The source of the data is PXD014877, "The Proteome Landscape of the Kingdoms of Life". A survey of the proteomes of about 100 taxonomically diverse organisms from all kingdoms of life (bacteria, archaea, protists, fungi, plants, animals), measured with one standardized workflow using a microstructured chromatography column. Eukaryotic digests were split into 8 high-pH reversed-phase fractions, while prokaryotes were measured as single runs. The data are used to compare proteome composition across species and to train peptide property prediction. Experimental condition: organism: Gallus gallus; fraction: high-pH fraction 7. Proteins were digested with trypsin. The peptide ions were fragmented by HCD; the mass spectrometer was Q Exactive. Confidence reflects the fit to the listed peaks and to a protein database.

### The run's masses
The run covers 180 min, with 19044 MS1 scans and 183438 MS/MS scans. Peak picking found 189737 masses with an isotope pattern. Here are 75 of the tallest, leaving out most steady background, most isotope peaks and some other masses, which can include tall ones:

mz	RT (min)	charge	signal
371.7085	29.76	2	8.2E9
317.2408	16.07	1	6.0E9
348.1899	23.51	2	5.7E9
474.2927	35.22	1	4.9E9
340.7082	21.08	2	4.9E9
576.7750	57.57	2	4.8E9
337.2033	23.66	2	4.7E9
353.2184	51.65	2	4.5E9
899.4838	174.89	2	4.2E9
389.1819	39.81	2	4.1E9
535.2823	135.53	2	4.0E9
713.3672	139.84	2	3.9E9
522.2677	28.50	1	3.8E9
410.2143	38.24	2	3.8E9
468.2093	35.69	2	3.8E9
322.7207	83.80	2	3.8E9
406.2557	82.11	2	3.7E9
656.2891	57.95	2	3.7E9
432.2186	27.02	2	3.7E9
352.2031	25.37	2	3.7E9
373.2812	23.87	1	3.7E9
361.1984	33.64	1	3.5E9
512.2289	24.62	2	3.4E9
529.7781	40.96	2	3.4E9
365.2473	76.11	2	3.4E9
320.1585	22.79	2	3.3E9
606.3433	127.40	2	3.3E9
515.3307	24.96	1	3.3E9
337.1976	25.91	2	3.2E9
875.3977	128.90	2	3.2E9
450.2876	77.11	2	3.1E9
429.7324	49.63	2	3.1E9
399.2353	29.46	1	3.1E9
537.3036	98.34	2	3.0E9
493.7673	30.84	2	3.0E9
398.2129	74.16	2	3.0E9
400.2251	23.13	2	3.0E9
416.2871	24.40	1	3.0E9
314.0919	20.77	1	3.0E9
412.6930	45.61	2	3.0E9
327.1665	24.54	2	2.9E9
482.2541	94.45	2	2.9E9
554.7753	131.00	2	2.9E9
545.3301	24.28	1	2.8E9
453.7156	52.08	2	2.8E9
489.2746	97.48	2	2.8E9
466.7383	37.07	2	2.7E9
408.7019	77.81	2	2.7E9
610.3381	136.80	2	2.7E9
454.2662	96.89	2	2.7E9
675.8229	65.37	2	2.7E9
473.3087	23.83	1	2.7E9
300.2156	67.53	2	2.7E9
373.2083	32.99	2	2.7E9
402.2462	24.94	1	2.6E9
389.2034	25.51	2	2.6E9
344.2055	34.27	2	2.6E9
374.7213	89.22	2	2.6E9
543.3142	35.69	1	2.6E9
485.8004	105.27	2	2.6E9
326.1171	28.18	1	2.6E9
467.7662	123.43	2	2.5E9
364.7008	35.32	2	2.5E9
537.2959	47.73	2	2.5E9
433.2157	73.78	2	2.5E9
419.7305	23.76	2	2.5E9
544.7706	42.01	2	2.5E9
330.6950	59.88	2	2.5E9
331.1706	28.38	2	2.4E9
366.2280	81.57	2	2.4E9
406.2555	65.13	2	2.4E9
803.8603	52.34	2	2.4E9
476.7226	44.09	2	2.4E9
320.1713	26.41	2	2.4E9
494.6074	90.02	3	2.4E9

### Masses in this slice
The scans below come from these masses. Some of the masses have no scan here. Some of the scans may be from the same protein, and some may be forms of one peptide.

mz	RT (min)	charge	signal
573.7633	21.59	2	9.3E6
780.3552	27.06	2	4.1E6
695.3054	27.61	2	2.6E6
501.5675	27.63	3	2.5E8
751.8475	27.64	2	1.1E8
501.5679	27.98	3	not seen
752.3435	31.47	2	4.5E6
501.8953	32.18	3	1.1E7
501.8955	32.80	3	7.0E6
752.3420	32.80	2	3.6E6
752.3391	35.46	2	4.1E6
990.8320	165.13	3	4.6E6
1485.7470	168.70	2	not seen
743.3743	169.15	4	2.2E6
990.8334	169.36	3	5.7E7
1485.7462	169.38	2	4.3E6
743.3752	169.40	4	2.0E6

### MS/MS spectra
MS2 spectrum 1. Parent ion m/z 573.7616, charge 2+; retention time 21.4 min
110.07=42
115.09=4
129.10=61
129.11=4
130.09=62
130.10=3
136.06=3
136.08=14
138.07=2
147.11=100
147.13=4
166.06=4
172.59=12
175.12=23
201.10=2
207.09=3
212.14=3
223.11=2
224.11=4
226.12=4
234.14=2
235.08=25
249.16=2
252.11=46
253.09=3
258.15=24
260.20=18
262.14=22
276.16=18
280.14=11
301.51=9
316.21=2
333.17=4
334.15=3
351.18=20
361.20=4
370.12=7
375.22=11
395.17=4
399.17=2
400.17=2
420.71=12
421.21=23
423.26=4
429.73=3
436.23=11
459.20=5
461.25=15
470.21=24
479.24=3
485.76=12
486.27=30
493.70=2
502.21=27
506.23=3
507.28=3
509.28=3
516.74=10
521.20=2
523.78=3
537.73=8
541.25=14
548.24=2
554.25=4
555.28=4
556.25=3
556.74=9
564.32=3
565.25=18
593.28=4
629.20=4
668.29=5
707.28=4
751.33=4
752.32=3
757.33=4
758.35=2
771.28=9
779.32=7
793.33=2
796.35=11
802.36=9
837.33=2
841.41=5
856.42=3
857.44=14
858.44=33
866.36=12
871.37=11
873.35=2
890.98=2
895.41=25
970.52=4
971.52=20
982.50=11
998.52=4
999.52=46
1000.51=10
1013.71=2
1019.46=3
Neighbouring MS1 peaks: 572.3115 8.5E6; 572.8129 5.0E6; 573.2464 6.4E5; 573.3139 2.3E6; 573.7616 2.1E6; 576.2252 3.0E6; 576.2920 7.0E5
Proposed sequence: NHVQNYDEK
Est. probability: 99%
From: Eukaryotic translation initiation factor 4E binding protein 1 (EIF4EBP1, A0A8V0ZBV4)
Matched peaks: imm(H) = 110.07, y1-H2O = 129.10, y1-NH3 = 130.09, imm(Y) = 136.08, y1 = 147.11, a2 = 224.11, b2-NH3 = 235.08, b2 = 252.11, y2-H2O = 258.15, y2 = 276.16, b3-H2O = 333.17, b3-NH3 = 334.15, b3 = 351.18, b4 = 479.24, y8++ = 516.74, y4 = 554.25, p-NH3++ = 565.25, b5 = 593.28, y5 = 668.29, y6-NH3 = 779.32, y6 = 796.35, b7 = 871.37, y7 = 895.41

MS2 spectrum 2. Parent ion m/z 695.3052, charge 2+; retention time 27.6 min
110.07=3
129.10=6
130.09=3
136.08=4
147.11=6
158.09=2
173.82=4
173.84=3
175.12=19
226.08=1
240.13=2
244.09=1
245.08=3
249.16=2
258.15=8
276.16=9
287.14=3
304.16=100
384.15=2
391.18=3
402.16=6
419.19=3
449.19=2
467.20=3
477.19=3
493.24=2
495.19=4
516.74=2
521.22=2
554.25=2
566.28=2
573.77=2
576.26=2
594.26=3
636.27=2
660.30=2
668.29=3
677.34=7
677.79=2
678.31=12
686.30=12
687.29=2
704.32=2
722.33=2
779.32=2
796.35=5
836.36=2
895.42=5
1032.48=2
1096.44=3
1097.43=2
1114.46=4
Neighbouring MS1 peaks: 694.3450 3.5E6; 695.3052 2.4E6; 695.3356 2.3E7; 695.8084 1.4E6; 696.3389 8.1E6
Compared with scan 1, this peptide measures about 243.09 Da heavier. The peaks in common include that scan's y1, y2, y4, y5, y6, y7 and y8++. Shifted by that mass: scan 1's b2 to 495.19 (b4 here), b3 to 594.26 (b5 here), b4 to 722.33 (b6 here), b5 to 836.36 (b7 here), b7 to 1114.46 (b9 here).
Proposed sequence: ENNHVQNYDEK
Est. probability: 99%
From: Eukaryotic translation initiation factor 4E binding protein 1 (EIF4EBP1, A0A8V0ZBV4)
Matched peaks: imm(H) = 110.07, y1-H2O = 129.10, y1-NH3 = 130.09, imm(Y) = 136.08, y1 = 147.11, b2-H2O = 226.08, b2 = 244.09, y2-H2O = 258.15, y2 = 276.16, y3 = 391.18, a4 = 467.20, b4-H2O = 477.19, b4 = 495.19, y8++ = 516.74, y4 = 554.25, y9++ = 573.77, b5-H2O = 576.26, b5 = 594.26, y5 = 668.29, p-H2O++ = 686.30, b6-H2O = 704.32, b6 = 722.33, y6-NH3 = 779.32, y6 = 796.35, b7 = 836.36, y7 = 895.42, y8 = 1032.48, b9-H2O = 1096.44, b9-NH3 = 1097.43, b9 = 1114.46

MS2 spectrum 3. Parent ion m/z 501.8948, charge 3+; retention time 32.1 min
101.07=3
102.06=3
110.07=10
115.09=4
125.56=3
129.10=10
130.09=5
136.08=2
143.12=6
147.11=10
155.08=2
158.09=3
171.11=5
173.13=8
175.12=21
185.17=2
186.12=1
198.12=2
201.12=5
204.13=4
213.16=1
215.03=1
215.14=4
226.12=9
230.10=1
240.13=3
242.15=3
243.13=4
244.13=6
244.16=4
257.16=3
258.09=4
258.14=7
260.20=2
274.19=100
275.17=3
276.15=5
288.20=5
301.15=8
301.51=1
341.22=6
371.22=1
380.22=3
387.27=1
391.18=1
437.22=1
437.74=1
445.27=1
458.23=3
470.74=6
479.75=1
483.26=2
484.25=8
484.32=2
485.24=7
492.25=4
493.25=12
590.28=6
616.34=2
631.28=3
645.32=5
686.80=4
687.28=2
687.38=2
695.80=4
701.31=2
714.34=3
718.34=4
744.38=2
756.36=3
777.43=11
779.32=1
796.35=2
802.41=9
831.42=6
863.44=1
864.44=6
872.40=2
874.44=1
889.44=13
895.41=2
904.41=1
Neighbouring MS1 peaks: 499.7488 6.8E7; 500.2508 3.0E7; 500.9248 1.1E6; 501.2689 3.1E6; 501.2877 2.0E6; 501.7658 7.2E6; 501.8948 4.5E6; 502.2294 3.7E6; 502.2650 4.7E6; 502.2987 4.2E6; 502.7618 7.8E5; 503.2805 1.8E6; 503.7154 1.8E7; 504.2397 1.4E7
Proposed sequence: IEN[+0.9840]NHVQNYDEK
Est. probability: 50%
Could also be: IENN[+0.9840]HVQNYDEK (40%)
From: Eukaryotic translation initiation factor 4E binding protein 1 (EIF4EBP1, A0A8V0ZBV4)
Matched peaks for the first candidate: imm(Q) = 101.07, imm(E) = 102.06, imm(H) = 110.07, y1-H2O = 129.10, y1-NH3 = 130.09, imm(Y) = 136.08, y1 = 147.11, a2 = 215.14, b2 = 243.13, y2-H2O = 258.14, y2 = 276.15, y3 = 391.18, y10++ = 631.28, y11-H2O++ = 686.80, y11-NH3++ = 687.28, y11++ = 695.80, y6-NH3 = 779.32, y6 = 796.35, y7 = 895.41

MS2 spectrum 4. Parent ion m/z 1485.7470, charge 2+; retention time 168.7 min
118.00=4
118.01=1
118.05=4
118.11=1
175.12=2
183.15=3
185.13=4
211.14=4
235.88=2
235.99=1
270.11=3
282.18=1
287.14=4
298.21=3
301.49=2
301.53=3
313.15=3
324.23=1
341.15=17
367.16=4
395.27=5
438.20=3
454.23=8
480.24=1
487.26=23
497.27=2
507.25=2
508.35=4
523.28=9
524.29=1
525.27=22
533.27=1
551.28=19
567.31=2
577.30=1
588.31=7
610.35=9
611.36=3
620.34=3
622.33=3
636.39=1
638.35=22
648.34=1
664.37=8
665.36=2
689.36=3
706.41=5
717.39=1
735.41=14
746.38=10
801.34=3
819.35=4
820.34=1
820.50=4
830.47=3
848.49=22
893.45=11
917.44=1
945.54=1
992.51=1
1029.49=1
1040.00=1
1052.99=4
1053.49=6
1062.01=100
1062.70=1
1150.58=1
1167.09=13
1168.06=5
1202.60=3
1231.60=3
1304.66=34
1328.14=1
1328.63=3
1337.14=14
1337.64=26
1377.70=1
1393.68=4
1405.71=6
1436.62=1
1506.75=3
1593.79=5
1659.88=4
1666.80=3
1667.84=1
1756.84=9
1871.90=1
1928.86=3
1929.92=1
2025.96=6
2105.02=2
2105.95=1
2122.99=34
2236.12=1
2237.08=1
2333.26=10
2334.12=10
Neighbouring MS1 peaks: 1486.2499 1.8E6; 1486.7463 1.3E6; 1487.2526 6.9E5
Proposed sequence: LALPDGAPLPPGDYSTTPGGTVFGTTPGGTR
Est. probability: 99%
From: Eukaryotic translation initiation factor 4E binding protein 1 (EIF4EBP1, A0A8V0ZBV4)
Matched peaks: y1 = 175.12, internal LP-CO = 183.15, b2 = 185.13, internal LP = 211.14, internal PDG = 270.11, internal ALP = 282.18, b3 = 298.21, internal TPGG = 313.15, internal PDGA = 341.15, internal PPGD = 367.16, b4 = 395.27, internal PDGAP = 438.20, y5 = 487.26, internal PDGAPL = 551.28, b6 = 567.31, internal PLPPGD = 577.30, y6 = 588.31, a7 = 610.35, b7-H2O = 620.34, b7 = 638.35, y7 = 689.36, b8-H2O = 717.39, b8 = 735.41, y8 = 746.38, a9 = 820.50, b9-H2O = 830.47, b9 = 848.49, y9 = 893.45, b10 = 945.54, y10 = 992.51, y22-H2O++ = 1052.99, y22-NH3++ = 1053.49, y22++ = 1062.01, y12 = 1150.58, y24++ = 1167.09, y25++ = 1202.60, y14 = 1304.66, y28-H2O++ = 1328.14, y28-NH3++ = 1328.63, y28++ = 1337.14, y28++ iso1 = 1337.64, b14 = 1377.70, y29++ = 1393.68, y15 = 1405.71, y16 = 1506.75, y17 = 1593.79, b17 = 1666.80, y18 = 1756.84, y19 = 1871.90, y20 = 1928.86, y21 = 2025.96, y22-H2O = 2105.02, y22-NH3 = 2105.95, y22 = 2122.99, y23 = 2236.12

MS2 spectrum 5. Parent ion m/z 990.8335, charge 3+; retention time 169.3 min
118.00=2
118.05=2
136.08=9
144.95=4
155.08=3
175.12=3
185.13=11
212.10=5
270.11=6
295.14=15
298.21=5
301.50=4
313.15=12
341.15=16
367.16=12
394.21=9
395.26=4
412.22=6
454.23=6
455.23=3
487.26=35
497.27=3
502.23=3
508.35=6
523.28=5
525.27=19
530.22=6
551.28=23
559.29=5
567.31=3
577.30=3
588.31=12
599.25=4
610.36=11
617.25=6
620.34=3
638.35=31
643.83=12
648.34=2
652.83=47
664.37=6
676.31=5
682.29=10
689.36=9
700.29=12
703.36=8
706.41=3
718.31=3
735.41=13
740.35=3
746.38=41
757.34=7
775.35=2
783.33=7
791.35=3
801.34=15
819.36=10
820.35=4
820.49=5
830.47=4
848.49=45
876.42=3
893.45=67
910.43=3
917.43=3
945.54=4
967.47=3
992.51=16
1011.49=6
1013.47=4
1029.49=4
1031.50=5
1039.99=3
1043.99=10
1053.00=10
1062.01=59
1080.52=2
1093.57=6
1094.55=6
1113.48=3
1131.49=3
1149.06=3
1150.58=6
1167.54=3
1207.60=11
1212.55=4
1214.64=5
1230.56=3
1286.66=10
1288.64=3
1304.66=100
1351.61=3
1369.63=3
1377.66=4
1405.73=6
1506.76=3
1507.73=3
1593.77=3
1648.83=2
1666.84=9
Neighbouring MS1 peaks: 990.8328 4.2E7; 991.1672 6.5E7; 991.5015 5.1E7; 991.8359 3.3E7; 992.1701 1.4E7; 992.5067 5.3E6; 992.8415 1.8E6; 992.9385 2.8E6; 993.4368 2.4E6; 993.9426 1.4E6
The same neutral mass as scan 4, in a different charge state. The peaks in common include that scan's y8, y9, y10, y12, y14, y16, y17 and y22++.
Proposed sequence: LALPDGAPLPPGDYSTTPGGTVFGTTPGGTR
Est. probability: 99%
From: Eukaryotic translation initiation factor 4E binding protein 1 (EIF4EBP1, A0A8V0ZBV4)
Matched peaks: imm(Y) = 136.08, internal PG = 155.08, y1 = 175.12, b2 = 185.13, internal PGG = 212.10, internal PDG = 270.11, b3 = 298.21, internal TPGG = 313.15, internal PDGA = 341.15, internal PPGD = 367.16, b4 = 395.26, internal PGGTV = 412.22, y5 = 487.26, internal PPGDY = 530.22, internal PDGAPL = 551.28, internal PGGTVF = 559.29, b6 = 567.31, internal PLPPGD = 577.30, y6 = 588.31, a7 = 610.36, internal PPGDYS = 617.25, b7-H2O = 620.34, b7 = 638.35, y14-H2O++ = 643.83, y14++ = 652.83, y7 = 689.36, y15++ = 703.36, b8 = 735.41, y8 = 746.38, a9 = 820.49, b9-H2O = 830.47, b9 = 848.49, y9-NH3 = 876.42, y9 = 893.45, b10 = 945.54, y10 = 992.51, y21++ = 1013.47, y22-H2O++ = 1053.00, y22++ = 1062.01, y11 = 1093.57, y12 = 1150.58, y13 = 1207.60, b13 = 1214.64, y14-H2O = 1286.66, y14 = 1304.66, y16 = 1506.76, y17 = 1593.77, b17-H2O = 1648.83, b17 = 1666.84

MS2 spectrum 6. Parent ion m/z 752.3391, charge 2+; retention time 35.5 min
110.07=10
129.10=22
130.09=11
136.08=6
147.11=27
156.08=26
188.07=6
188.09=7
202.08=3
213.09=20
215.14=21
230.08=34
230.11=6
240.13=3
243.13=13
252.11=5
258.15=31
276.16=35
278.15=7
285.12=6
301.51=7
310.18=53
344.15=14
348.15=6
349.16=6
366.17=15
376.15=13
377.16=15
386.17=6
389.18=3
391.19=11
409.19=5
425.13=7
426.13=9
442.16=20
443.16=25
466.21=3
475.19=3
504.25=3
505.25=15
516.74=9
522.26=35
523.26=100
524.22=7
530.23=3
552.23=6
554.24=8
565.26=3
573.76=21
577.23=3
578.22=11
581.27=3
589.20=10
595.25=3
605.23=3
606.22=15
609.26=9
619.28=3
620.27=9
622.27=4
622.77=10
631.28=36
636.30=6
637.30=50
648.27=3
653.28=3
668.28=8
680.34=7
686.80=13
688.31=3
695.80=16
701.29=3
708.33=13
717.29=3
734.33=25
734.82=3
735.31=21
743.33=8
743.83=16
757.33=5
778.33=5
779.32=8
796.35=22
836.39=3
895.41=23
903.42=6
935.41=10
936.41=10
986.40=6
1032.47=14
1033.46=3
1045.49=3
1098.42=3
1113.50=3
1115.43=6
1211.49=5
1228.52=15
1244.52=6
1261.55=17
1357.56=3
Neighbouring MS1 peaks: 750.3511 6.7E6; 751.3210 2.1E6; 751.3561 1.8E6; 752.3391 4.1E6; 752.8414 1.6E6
Relative to scan 2, this peptide measures about 114.07 Da heavier. Shared peaks include scan 2's y3, y4, y5, y6, y7, y8, y8++ and y9++. Moved by the same mass: that scan's b4 to 609.26 (b5 here), b5 to 708.33 (b6 here), b6 to 836.39 (b7 here), b9 to 1228.52 (b10 here).
Proposed sequence: IEN[+0.9840]NHVQNYDEK
Est. probability: 75%
Could also be: IENN[+0.9840]HVQNYDEK (20%)
From: Eukaryotic translation initiation factor 4E binding protein 1 (EIF4EBP1, A0A8V0ZBV4)
Matched peaks for the first candidate: imm(H) = 110.07, y1-H2O = 129.10, y1-NH3 = 130.09, imm(Y) = 136.08, y1 = 147.11, a2 = 215.14, b2 = 243.13, y2-H2O = 258.15, y2 = 276.16, y3 = 391.19, y8++ = 516.74, y4 = 554.24, y9-NH3++ = 565.26, y9++ = 573.76, a5 = 581.27, b5 = 609.26, y10-H2O++ = 622.27, y10-NH3++ = 622.77, y10++ = 631.28, y5 = 668.28, a6 = 680.34, y11-H2O++ = 686.80, y11++ = 695.80, b6 = 708.33, p-H2O++ = 743.33, p-NH3++ = 743.83, y6-H2O = 778.33, y6-NH3 = 779.32, y6 = 796.35, b7 = 836.39, y7 = 895.41, y8 = 1032.47, b9 = 1113.50, b10-NH3 = 1211.49, b10 = 1228.52, y10-NH3 = 1244.52, y10 = 1261.55, b11 = 1357.56

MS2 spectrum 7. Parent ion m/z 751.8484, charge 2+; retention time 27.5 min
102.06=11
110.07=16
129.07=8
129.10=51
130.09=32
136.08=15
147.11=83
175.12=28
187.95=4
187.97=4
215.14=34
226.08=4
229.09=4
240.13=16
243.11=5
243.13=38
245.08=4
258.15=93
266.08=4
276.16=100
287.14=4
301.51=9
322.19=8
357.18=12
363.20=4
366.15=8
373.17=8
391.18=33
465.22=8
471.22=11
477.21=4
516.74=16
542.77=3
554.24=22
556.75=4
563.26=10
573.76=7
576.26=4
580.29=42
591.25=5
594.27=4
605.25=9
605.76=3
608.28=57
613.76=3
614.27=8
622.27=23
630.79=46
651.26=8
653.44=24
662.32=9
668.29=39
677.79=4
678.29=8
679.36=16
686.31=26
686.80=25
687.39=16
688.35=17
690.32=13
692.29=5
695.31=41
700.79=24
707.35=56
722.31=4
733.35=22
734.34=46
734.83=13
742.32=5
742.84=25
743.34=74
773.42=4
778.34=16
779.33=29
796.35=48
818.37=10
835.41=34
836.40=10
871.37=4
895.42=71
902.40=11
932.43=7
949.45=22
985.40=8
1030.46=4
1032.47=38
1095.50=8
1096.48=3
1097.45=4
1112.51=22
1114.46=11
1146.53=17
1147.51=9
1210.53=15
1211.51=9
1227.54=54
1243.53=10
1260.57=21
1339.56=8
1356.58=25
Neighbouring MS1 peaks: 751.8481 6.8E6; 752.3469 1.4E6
Against scan 2, the neutral mass is about 113.09 Da heavier. The two peak together, so the shorter may have broken off the longer in the ion source. The peaks in common include that scan's y3, y4, y5, y6, y7, y8, y8++ and y9++. Shifted by that mass: that scan's b2 to 357.18 (b3 here), b4 to 608.28 (b5 here), b5 to 707.35 (b6 here), b6 to 835.41 (b7 here), b7 to 949.45 (b8 here).
Proposed sequence: IENNHVQNYDEK
Est. probability: 99%
From: Eukaryotic translation initiation factor 4E binding protein 1 (EIF4EBP1, A0A8V0ZBV4)
Matched peaks: imm(E) = 102.06, imm(H) = 110.07, y1-H2O = 129.10, y1-NH3 = 130.09, imm(Y) = 136.08, y1 = 147.11, a2 = 215.14, internal NN = 229.09, internal QN = 243.11, b2 = 243.13, internal DE = 245.08, y2-H2O = 258.15, y2 = 276.16, b3 = 357.18, internal NNH = 366.15, y3-H2O = 373.17, y3 = 391.18, internal NNHV = 465.22, b4 = 471.22, y8++ = 516.74, y4 = 554.24, y9++ = 573.76, a5 = 580.29, b5-NH3 = 591.25, b10-NH3++ = 605.76, b5 = 608.28, b10++ = 614.27, y10-NH3++ = 622.27, y10++ = 630.79, y5-NH3 = 651.26, y5 = 668.29, a6 = 679.36, y11-H2O++ = 686.31, y11-NH3++ = 686.80, b6-NH3 = 690.32, y11++ = 695.31, b6 = 707.35, p-H2O++ = 742.84, p-NH3++ = 743.34, y6-H2O = 778.34, y6-NH3 = 779.33, y6 = 796.35, b7-NH3 = 818.37, b7 = 835.41, y7 = 895.42, b8-NH3 = 932.43, b8 = 949.45, y8 = 1032.47, b9 = 1112.51, y9 = 1146.53, b10 = 1227.54, y10-NH3 = 1243.53, y10 = 1260.57, b11-NH3 = 1339.56, b11 = 1356.58

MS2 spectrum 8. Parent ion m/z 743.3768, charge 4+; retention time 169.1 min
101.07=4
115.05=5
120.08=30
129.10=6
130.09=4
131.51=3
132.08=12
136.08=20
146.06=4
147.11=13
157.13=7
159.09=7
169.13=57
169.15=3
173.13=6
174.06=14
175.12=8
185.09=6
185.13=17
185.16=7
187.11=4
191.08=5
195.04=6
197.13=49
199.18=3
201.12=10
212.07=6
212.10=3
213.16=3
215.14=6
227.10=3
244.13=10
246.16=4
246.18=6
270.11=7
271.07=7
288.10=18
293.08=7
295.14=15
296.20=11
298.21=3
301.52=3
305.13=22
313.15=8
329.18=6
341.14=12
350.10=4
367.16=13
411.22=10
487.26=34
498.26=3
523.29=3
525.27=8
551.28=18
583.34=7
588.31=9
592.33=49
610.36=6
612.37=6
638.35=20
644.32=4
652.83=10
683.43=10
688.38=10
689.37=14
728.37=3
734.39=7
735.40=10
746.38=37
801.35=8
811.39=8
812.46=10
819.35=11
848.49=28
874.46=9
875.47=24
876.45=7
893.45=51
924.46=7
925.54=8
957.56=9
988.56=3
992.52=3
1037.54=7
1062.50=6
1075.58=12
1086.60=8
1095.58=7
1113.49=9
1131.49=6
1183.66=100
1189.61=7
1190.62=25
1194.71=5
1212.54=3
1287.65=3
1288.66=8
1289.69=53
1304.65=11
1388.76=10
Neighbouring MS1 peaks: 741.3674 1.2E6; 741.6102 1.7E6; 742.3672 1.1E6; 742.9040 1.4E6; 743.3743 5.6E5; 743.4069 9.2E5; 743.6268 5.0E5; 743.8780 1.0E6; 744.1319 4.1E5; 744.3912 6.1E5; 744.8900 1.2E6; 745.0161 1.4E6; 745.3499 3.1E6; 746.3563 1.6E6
Same neutral mass as scan 5, in a different charge state and at about the same time. The peaks in common include that scan's y1, y5, y6, y8, y9, y10, y14 and y14++.
Proposed sequence: LALPDGAPLPPGDYSTTPGGTVFGTTPGGTR
Est. probability: 90%
From: Eukaryotic translation initiation factor 4E binding protein 1 (EIF4EBP1, A0A8V0ZBV4)
Matched peaks: imm(F) = 120.08, imm(Y) = 136.08, a2 = 157.13, y1 = 175.12, b2 = 185.13, internal PGG = 212.10, y5++ = 244.13, internal PDG = 270.11, b3 = 298.21, internal TPGG = 313.15, internal PDGA = 341.14, internal PPGD = 367.16, y5 = 487.26, internal PDGAPL = 551.28, y6 = 588.31, a7 = 610.36, b7 = 638.35, y14-NH3++ = 644.32, y14++ = 652.83, y8-H2O = 728.37, b8 = 735.40, y8 = 746.38, b9 = 848.49, y9 = 893.45, y10 = 992.52, y13-H2O = 1189.61, y14-NH3 = 1287.65, y14 = 1304.65

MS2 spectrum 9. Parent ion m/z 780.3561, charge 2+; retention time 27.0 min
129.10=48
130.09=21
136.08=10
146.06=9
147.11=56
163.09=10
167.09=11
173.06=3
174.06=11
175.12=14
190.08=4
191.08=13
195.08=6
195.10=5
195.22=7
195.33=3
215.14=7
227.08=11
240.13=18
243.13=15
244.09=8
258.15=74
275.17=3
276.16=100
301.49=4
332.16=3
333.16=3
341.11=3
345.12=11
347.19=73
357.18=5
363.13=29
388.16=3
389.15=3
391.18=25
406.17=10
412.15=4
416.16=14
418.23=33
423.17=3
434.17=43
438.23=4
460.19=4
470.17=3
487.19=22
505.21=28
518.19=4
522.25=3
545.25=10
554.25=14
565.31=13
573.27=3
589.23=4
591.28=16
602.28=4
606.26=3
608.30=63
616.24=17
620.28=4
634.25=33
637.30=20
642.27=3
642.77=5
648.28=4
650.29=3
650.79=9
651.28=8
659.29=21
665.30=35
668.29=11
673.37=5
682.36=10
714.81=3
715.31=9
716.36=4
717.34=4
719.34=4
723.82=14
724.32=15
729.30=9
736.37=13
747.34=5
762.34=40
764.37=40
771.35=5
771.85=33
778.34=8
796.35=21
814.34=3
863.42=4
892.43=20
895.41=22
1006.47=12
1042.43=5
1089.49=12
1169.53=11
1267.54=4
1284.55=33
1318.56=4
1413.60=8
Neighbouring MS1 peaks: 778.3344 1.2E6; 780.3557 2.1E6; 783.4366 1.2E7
Against scan 7, the neutral mass is about 57.02 Da heavier. Shared peaks include that scan's b3, y1, y2, y3, y4, y5, y6 and y7. Moved by the same mass: scan 7's b5 to 665.30, b6 to 764.37, b7 to 892.43, b8 to 1006.47, b9 to 1169.53.
Proposed sequence: IENNH[+57.0215]VQNYDEK
Est. probability: 90%
From: Eukaryotic translation initiation factor 4E binding protein 1 (EIF4EBP1, A0A8V0ZBV4)
Matched peaks: y1-H2O = 129.10, y1-NH3 = 130.09, imm(Y) = 136.08, y1 = 147.11, a2 = 215.14, b2 = 243.13, internal EN = 244.09, y2-H2O = 258.15, y2 = 276.16, b3 = 357.18, y3 = 391.18, internal QNY = 406.17, internal NNH[+57.0215] = 423.17, y8++ = 545.25, y4 = 554.25, y9++ = 602.28, a5 = 637.30, b10++ = 642.77, b5-NH3 = 648.28, y5-H2O = 650.29, y10-NH3++ = 650.79, y10++ = 659.29, b5 = 665.30, y5 = 668.29, y11-H2O++ = 714.81, y11-NH3++ = 715.31, y11++ = 723.82, y11++ iso1 = 724.32, a6 = 736.37, b6-NH3 = 747.34, b6 = 764.37, p-H2O++ = 771.35, p-NH3++ = 771.85, y6-H2O = 778.34, y6 = 796.35, b7 = 892.43, y7 = 895.41, b8 = 1006.47, y8 = 1089.49, b9 = 1169.53, b10-NH3 = 1267.54, b10 = 1284.55, b11 = 1413.60

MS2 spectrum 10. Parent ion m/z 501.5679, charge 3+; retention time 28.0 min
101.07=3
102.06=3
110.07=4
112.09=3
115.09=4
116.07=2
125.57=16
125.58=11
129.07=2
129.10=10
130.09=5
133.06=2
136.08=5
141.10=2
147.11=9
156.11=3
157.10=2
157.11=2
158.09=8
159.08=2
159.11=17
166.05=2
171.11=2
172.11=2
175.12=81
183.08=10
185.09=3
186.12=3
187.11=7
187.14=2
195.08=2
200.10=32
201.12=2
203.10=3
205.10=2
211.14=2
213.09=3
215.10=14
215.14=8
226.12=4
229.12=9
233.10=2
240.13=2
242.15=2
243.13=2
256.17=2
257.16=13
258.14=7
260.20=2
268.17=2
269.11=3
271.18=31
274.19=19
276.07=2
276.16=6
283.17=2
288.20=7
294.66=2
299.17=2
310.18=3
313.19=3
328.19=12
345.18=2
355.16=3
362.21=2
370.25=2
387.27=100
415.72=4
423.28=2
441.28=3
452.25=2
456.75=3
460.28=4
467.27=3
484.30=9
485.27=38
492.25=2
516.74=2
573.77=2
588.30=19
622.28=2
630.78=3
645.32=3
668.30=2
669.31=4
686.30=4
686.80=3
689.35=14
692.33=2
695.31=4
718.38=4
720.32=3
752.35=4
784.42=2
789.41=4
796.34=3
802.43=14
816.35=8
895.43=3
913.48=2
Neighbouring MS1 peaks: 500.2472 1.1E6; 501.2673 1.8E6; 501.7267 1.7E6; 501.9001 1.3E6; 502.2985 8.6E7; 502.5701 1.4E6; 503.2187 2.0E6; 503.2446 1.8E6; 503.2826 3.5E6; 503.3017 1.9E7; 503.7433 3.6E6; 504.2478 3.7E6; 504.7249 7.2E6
Same neutral mass as scan 7, at another charge. The peaks in common include that scan's y1, y2, y6, y7, y8++, y9++, y10++ and y11++.
Proposed sequence: IENNHVQNYDEK
Est. probability: 90%
From: Eukaryotic translation initiation factor 4E binding protein 1 (EIF4EBP1, A0A8V0ZBV4)
Matched peaks: imm(Q) = 101.07, imm(E) = 102.06, imm(H) = 110.07, y1-H2O = 129.10, y1-NH3 = 130.09, imm(Y) = 136.08, y1 = 147.11, a2 = 215.14, b2 = 243.13, y2-H2O = 258.14, y4-NH3++ = 269.11, y2 = 276.16, b6-H2O++ = 345.18, y8++ = 516.74, y9++ = 573.77, y10++ = 630.78, y11-H2O++ = 686.30, y11-NH3++ = 686.80, y11++ = 695.31, y6 = 796.34, y7 = 895.43

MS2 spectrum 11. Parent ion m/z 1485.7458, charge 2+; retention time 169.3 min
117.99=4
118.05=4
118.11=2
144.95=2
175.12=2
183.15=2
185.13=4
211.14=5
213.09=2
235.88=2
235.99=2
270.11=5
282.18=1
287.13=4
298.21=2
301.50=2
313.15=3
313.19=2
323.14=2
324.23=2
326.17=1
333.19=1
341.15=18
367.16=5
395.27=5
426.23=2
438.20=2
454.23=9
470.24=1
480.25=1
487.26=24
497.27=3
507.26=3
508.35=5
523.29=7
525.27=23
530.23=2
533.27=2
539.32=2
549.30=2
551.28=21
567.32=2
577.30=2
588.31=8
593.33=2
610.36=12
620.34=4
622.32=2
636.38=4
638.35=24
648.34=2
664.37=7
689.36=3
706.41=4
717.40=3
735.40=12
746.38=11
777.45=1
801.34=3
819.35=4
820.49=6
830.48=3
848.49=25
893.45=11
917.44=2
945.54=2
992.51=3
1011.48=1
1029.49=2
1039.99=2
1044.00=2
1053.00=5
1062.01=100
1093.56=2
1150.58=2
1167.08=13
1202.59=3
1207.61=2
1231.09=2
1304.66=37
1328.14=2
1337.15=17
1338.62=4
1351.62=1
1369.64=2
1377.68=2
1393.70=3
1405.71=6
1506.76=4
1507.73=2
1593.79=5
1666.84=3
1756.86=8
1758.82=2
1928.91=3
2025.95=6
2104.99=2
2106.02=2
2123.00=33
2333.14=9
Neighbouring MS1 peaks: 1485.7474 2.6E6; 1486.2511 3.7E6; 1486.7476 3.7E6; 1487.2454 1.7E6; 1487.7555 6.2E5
Same neutral mass as scan 8, in a different charge state and at about the same time. Recurring here: scan 8's b9, y1, y5, y6, y8, y9, y10 and y14.
Proposed sequence: LALPDGAPLPPGDYSTTPGGTVFGTTPGGTR
Est. probability: 99%
From: Eukaryotic translation initiation factor 4E binding protein 1 (EIF4EBP1, A0A8V0ZBV4)
Matched peaks: y1 = 175.12, internal LP-CO = 183.15, b2 = 185.13, internal LP = 211.14, internal PD = 213.09, internal PDG = 270.11, internal ALP = 282.18, b3 = 298.21, internal TPGG = 313.15, internal LPD = 326.17, y3 = 333.19, internal PDGA = 341.15, internal PPGD = 367.16, b4 = 395.27, internal PDGAP = 438.20, y5-NH3 = 470.24, y5 = 487.26, internal PPGDY = 530.23, a6 = 539.32, b6-H2O = 549.30, internal PDGAPL = 551.28, b6 = 567.32, internal PLPPGD = 577.30, y6 = 588.31, a7 = 610.36, b7-H2O = 620.34, b7 = 638.35, y7 = 689.36, b8-H2O = 717.40, b8 = 735.40, y8 = 746.38, a9 = 820.49, b9-H2O = 830.48, b9 = 848.49, y9 = 893.45, b10 = 945.54, y10 = 992.51, y22-H2O++ = 1053.00, y22++ = 1062.01, y11 = 1093.56, y12 = 1150.58, y24++ = 1167.08, y25++ = 1202.59, y13 = 1207.61, y26++ = 1231.09, y14 = 1304.66, y28-H2O++ = 1328.14, y28++ = 1337.15, y29++ = 1393.70, y15 = 1405.71, y16 = 1506.76, y17 = 1593.79, b17 = 1666.84, y18 = 1756.86, y20 = 1928.91, y21 = 2025.95, y22-H2O = 2104.99, y22 = 2123.00, y24 = 2333.14

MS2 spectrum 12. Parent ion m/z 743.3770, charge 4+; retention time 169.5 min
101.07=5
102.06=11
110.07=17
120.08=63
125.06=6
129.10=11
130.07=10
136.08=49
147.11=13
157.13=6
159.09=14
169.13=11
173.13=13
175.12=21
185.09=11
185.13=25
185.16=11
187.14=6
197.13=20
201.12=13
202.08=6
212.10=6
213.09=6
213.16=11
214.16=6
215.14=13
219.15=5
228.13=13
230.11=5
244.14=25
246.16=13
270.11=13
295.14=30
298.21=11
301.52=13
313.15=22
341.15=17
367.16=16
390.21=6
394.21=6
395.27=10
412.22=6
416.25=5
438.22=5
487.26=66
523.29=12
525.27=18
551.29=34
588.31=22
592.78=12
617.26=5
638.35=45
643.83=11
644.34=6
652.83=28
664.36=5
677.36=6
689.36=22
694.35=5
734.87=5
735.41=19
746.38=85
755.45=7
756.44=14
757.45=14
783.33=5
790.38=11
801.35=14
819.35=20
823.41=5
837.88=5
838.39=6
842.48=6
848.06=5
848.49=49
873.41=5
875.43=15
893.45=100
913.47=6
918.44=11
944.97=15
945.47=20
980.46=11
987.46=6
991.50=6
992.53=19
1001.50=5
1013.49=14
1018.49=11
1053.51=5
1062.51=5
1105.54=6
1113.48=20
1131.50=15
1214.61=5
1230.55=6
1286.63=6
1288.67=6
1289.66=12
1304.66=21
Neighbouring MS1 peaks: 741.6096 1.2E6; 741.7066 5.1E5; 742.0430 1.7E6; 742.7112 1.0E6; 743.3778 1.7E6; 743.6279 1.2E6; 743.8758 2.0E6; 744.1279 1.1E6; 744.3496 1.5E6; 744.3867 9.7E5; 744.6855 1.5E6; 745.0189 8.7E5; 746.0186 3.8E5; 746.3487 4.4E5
Same neutral mass as scan 5, at another charge and at about the same time. The peaks in common include scan 5's y6, y7, y8, y9, y10, y14, y14++ and y21++.
Proposed sequence: LALPDGAPLPPGDYSTTPGGTVFGTTPGGTR
Est. probability: 99%
From: Eukaryotic translation initiation factor 4E binding protein 1 (EIF4EBP1, A0A8V0ZBV4)
Matched peaks: imm(F) = 120.08, imm(Y) = 136.08, a2 = 157.13, internal TV-CO = 173.13, y1 = 175.12, internal PD-CO = 185.09, b2 = 185.13, internal TV = 201.12, internal PGG = 212.10, internal PD = 213.09, y5++ = 244.14, internal PDG = 270.11, b3 = 298.21, internal TPGG = 313.15, internal PDGA = 341.15, internal PPGD = 367.16, y4 = 390.21, b4 = 395.27, internal PGGTV = 412.22, y5 = 487.26, internal PDGAPL = 551.29, y6 = 588.31, internal PPGDYS = 617.26, b7 = 638.35, y14-H2O++ = 643.83, y14++ = 652.83, y7 = 689.36, y15-H2O++ = 694.35, b8 = 735.41, y8 = 746.38, b9 = 848.49, y9-H2O = 875.43, y9 = 893.45, y10 = 992.53, y21++ = 1013.49, y14 = 1304.66

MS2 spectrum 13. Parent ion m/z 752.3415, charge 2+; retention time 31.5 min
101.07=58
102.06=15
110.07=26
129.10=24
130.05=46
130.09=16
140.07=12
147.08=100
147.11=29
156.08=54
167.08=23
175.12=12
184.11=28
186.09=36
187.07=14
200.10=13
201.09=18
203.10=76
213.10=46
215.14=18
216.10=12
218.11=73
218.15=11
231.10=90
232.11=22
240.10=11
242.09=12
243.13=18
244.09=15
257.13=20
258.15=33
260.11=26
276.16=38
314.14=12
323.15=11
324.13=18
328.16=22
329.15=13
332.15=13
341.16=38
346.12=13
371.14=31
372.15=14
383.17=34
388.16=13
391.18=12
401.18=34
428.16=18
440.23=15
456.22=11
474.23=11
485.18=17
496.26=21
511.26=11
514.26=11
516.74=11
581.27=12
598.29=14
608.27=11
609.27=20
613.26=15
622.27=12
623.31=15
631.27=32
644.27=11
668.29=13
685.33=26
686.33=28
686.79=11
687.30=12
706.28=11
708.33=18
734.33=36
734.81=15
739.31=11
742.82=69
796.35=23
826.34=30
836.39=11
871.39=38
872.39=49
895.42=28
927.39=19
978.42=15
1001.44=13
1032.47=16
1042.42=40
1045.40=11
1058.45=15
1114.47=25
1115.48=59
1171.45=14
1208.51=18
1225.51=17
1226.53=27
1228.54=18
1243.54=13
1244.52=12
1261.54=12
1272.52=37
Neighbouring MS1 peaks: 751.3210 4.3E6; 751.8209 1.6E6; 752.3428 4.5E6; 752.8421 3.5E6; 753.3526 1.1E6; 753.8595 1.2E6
Relative to scan 7, the neutral mass is about 0.99 Da heavier. Shared peaks include scan 7's y1, y2, y3, y5, y6, y7, y8 and y8++. Shifted by that mass: that scan's b5 to 609.27, b6 to 708.33, b7 to 836.39, b10 to 1228.54, y10 to 1261.54.
Proposed sequence: IENN[+0.9840]HVQNYDEK
Est. probability: 50%
Could also be: IEN[+0.9840]NHVQNYDEK (45%)
From: Eukaryotic translation initiation factor 4E binding protein 1 (EIF4EBP1, A0A8V0ZBV4)
Matched peaks for the first candidate: imm(Q) = 101.07, imm(E) = 102.06, imm(H) = 110.07, y1-H2O = 129.10, y1-NH3 = 130.09, y1 = 147.11, a2 = 215.14, b2 = 243.13, y2-H2O = 258.15, y2 = 276.16, y3 = 391.18, y8++ = 516.74, a5 = 581.27, b5 = 609.27, y10-H2O++ = 622.27, y10++ = 631.27, y5 = 668.29, y11-H2O++ = 686.79, y11-H2O++ iso1 = 687.30, b6 = 708.33, y6 = 796.35, b7 = 836.39, y7 = 895.42, y8 = 1032.47, b10 = 1228.54, y10-H2O = 1243.54, y10-NH3 = 1244.52, y10 = 1261.54

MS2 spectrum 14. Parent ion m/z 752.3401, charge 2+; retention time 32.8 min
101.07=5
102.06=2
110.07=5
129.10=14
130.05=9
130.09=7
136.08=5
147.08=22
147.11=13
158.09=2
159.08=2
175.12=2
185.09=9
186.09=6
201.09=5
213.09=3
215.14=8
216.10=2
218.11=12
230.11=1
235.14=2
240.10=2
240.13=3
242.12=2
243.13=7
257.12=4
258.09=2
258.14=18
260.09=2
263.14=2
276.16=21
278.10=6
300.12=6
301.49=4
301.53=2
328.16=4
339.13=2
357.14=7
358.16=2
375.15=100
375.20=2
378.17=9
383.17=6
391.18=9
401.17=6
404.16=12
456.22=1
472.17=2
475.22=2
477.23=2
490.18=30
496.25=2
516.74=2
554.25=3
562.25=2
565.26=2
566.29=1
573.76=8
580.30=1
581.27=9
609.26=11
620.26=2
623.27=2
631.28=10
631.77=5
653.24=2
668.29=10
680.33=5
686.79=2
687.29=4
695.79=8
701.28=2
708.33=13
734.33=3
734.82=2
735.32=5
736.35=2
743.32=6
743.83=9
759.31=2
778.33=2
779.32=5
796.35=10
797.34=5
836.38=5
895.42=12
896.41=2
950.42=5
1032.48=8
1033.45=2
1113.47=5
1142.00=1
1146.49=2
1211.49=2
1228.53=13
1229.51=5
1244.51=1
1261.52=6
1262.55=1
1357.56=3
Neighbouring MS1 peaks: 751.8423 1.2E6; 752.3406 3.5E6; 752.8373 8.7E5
Compared with scan 7, this peptide measures about 0.98 Da heavier. The peaks in common include scan 7's y3, y4, y5, y6, y7, y8, y8++ and y9++. Moved by the same mass: that scan's b3 to 358.16, b5 to 609.26, b6 to 708.33, b7 to 836.38, b8 to 950.42.
Proposed sequence: IEN[+0.9840]NHVQNYDEK
Est. probability: 95%
From: Eukaryotic translation initiation factor 4E binding protein 1 (EIF4EBP1, A0A8V0ZBV4)
Matched peaks: imm(Q) = 101.07, imm(E) = 102.06, imm(H) = 110.07, y1-H2O = 129.10, y1-NH3 = 130.09, imm(Y) = 136.08, y1 = 147.11, a2 = 215.14, b2 = 243.13, y2-H2O = 258.14, y2 = 276.16, b3 = 358.16, y3 = 391.18, y8++ = 516.74, y4 = 554.25, y9-NH3++ = 565.26, y9++ = 573.76, a5 = 581.27, b5 = 609.26, y10++ = 631.28, y5 = 668.29, y11-H2O++ = 686.79, y11-NH3++ = 687.29, y11++ = 695.79, b6 = 708.33, p-H2O++ = 743.32, p-NH3++ = 743.83, y6-H2O = 778.33, y6-NH3 = 779.32, y6 = 796.35, b7 = 836.38, y7 = 895.42, b8 = 950.42, y8 = 1032.48, b10-NH3 = 1211.49, b10 = 1228.53, y10-NH3 = 1244.51, b11 = 1357.56

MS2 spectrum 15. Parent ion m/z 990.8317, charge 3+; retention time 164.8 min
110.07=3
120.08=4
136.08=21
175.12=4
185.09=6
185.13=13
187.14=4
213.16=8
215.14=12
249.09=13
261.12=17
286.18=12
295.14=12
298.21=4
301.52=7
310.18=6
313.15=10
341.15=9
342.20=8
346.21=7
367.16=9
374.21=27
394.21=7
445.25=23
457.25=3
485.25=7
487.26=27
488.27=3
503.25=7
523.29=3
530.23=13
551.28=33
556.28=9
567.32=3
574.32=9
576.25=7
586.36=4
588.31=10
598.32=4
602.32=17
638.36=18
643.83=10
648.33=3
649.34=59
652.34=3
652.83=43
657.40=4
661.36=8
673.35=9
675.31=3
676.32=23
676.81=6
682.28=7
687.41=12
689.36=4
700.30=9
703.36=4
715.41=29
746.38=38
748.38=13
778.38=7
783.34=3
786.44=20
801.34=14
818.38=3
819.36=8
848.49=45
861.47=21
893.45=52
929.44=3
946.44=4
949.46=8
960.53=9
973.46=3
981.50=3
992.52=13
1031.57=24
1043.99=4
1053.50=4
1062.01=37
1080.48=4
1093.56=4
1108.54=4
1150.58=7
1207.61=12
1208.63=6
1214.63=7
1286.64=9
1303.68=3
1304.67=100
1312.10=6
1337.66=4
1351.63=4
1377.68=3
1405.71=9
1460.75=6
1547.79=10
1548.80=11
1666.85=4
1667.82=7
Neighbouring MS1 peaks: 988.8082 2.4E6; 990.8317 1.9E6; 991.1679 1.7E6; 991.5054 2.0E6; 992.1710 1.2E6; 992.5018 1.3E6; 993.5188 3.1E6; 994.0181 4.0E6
Same neutral mass as scan 11, at another charge, but 5 min earlier. The peaks in common include that scan's y9, y10, y11, y12, y13, y14, y15 and y22++.
Proposed sequence: LALPDGAPLPPGDYSTTPGGTVFGTTPGGTR
Est. probability: 99%
From: Eukaryotic translation initiation factor 4E binding protein 1 (EIF4EBP1, A0A8V0ZBV4)
Matched peaks: imm(F) = 120.08, imm(Y) = 136.08, y1 = 175.12, b2 = 185.13, b3 = 298.21, internal TPGG = 313.15, internal PDGA = 341.15, internal PPGD = 367.16, y5 = 487.26, internal PPGDY = 530.23, internal PDGAPL = 551.28, b6 = 567.32, y6 = 588.31, b7 = 638.36, y14-H2O++ = 643.83, y14++ = 652.83, y7 = 689.36, y15++ = 703.36, y8 = 746.38, b9 = 848.49, y9 = 893.45, y10 = 992.52, y22-NH3++ = 1053.50, y22++ = 1062.01, y11 = 1093.56, y12 = 1150.58, y13 = 1207.61, b13 = 1214.63, y14-H2O = 1286.64, y14 = 1304.67, b14 = 1377.68, y15 = 1405.71, b16-H2O = 1547.79, b16-H2O iso1 = 1548.80, b17 = 1666.85
Probable co-eluting peptide: TLAFSSDNIAVLSGAAESVK [z=2] - b2 = 215.14, b3 = 286.18, y8 = 748.38, y9 = 861.47, b9 = 949.46, y10 = 960.53, y11 = 1031.57, y15 = 1460.75

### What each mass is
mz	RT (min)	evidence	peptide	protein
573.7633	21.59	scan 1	NHVQNYDEK	EIF4EBP1
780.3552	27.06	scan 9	IENNH[+57.0215]VQNYDEK	EIF4EBP1
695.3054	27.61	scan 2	ENNHVQNYDEK	EIF4EBP1
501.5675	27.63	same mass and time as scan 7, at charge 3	IENNHVQNYDEK	EIF4EBP1
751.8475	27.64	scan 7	IENNHVQNYDEK	EIF4EBP1
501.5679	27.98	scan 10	IENNHVQNYDEK	EIF4EBP1
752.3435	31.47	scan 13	IENN[+0.9840]HVQNYDEK (site uncertain)	EIF4EBP1
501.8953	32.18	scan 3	IEN[+0.9840]NHVQNYDEK (site uncertain)	EIF4EBP1
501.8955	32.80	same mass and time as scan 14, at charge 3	IEN[+0.9840]NHVQNYDEK	EIF4EBP1
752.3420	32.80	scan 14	IEN[+0.9840]NHVQNYDEK	EIF4EBP1
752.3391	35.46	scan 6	IEN[+0.9840]NHVQNYDEK (site uncertain)	EIF4EBP1
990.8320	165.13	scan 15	LALPDGAPLPPGDYSTTPGGTVFGTTPGGTR	EIF4EBP1
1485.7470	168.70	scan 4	LALPDGAPLPPGDYSTTPGGTVFGTTPGGTR	EIF4EBP1
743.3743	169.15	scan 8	LALPDGAPLPPGDYSTTPGGTVFGTTPGGTR	EIF4EBP1
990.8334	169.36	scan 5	LALPDGAPLPPGDYSTTPGGTVFGTTPGGTR	EIF4EBP1
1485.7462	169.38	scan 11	LALPDGAPLPPGDYSTTPGGTVFGTTPGGTR	EIF4EBP1
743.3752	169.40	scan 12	LALPDGAPLPPGDYSTTPGGTVFGTTPGGTR	EIF4EBP1

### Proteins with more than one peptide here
- Scans 1, 2, 3, 4, 5, 6, 7, 8, 9, 10, 11, 12, 13, 14 and 15: 4 peptides of Eukaryotic translation initiation factor 4E binding protein 1 (EIF4EBP1, A0A8V0ZBV4). These scans cover residues 22-52 and 92-103 of its 125 residues.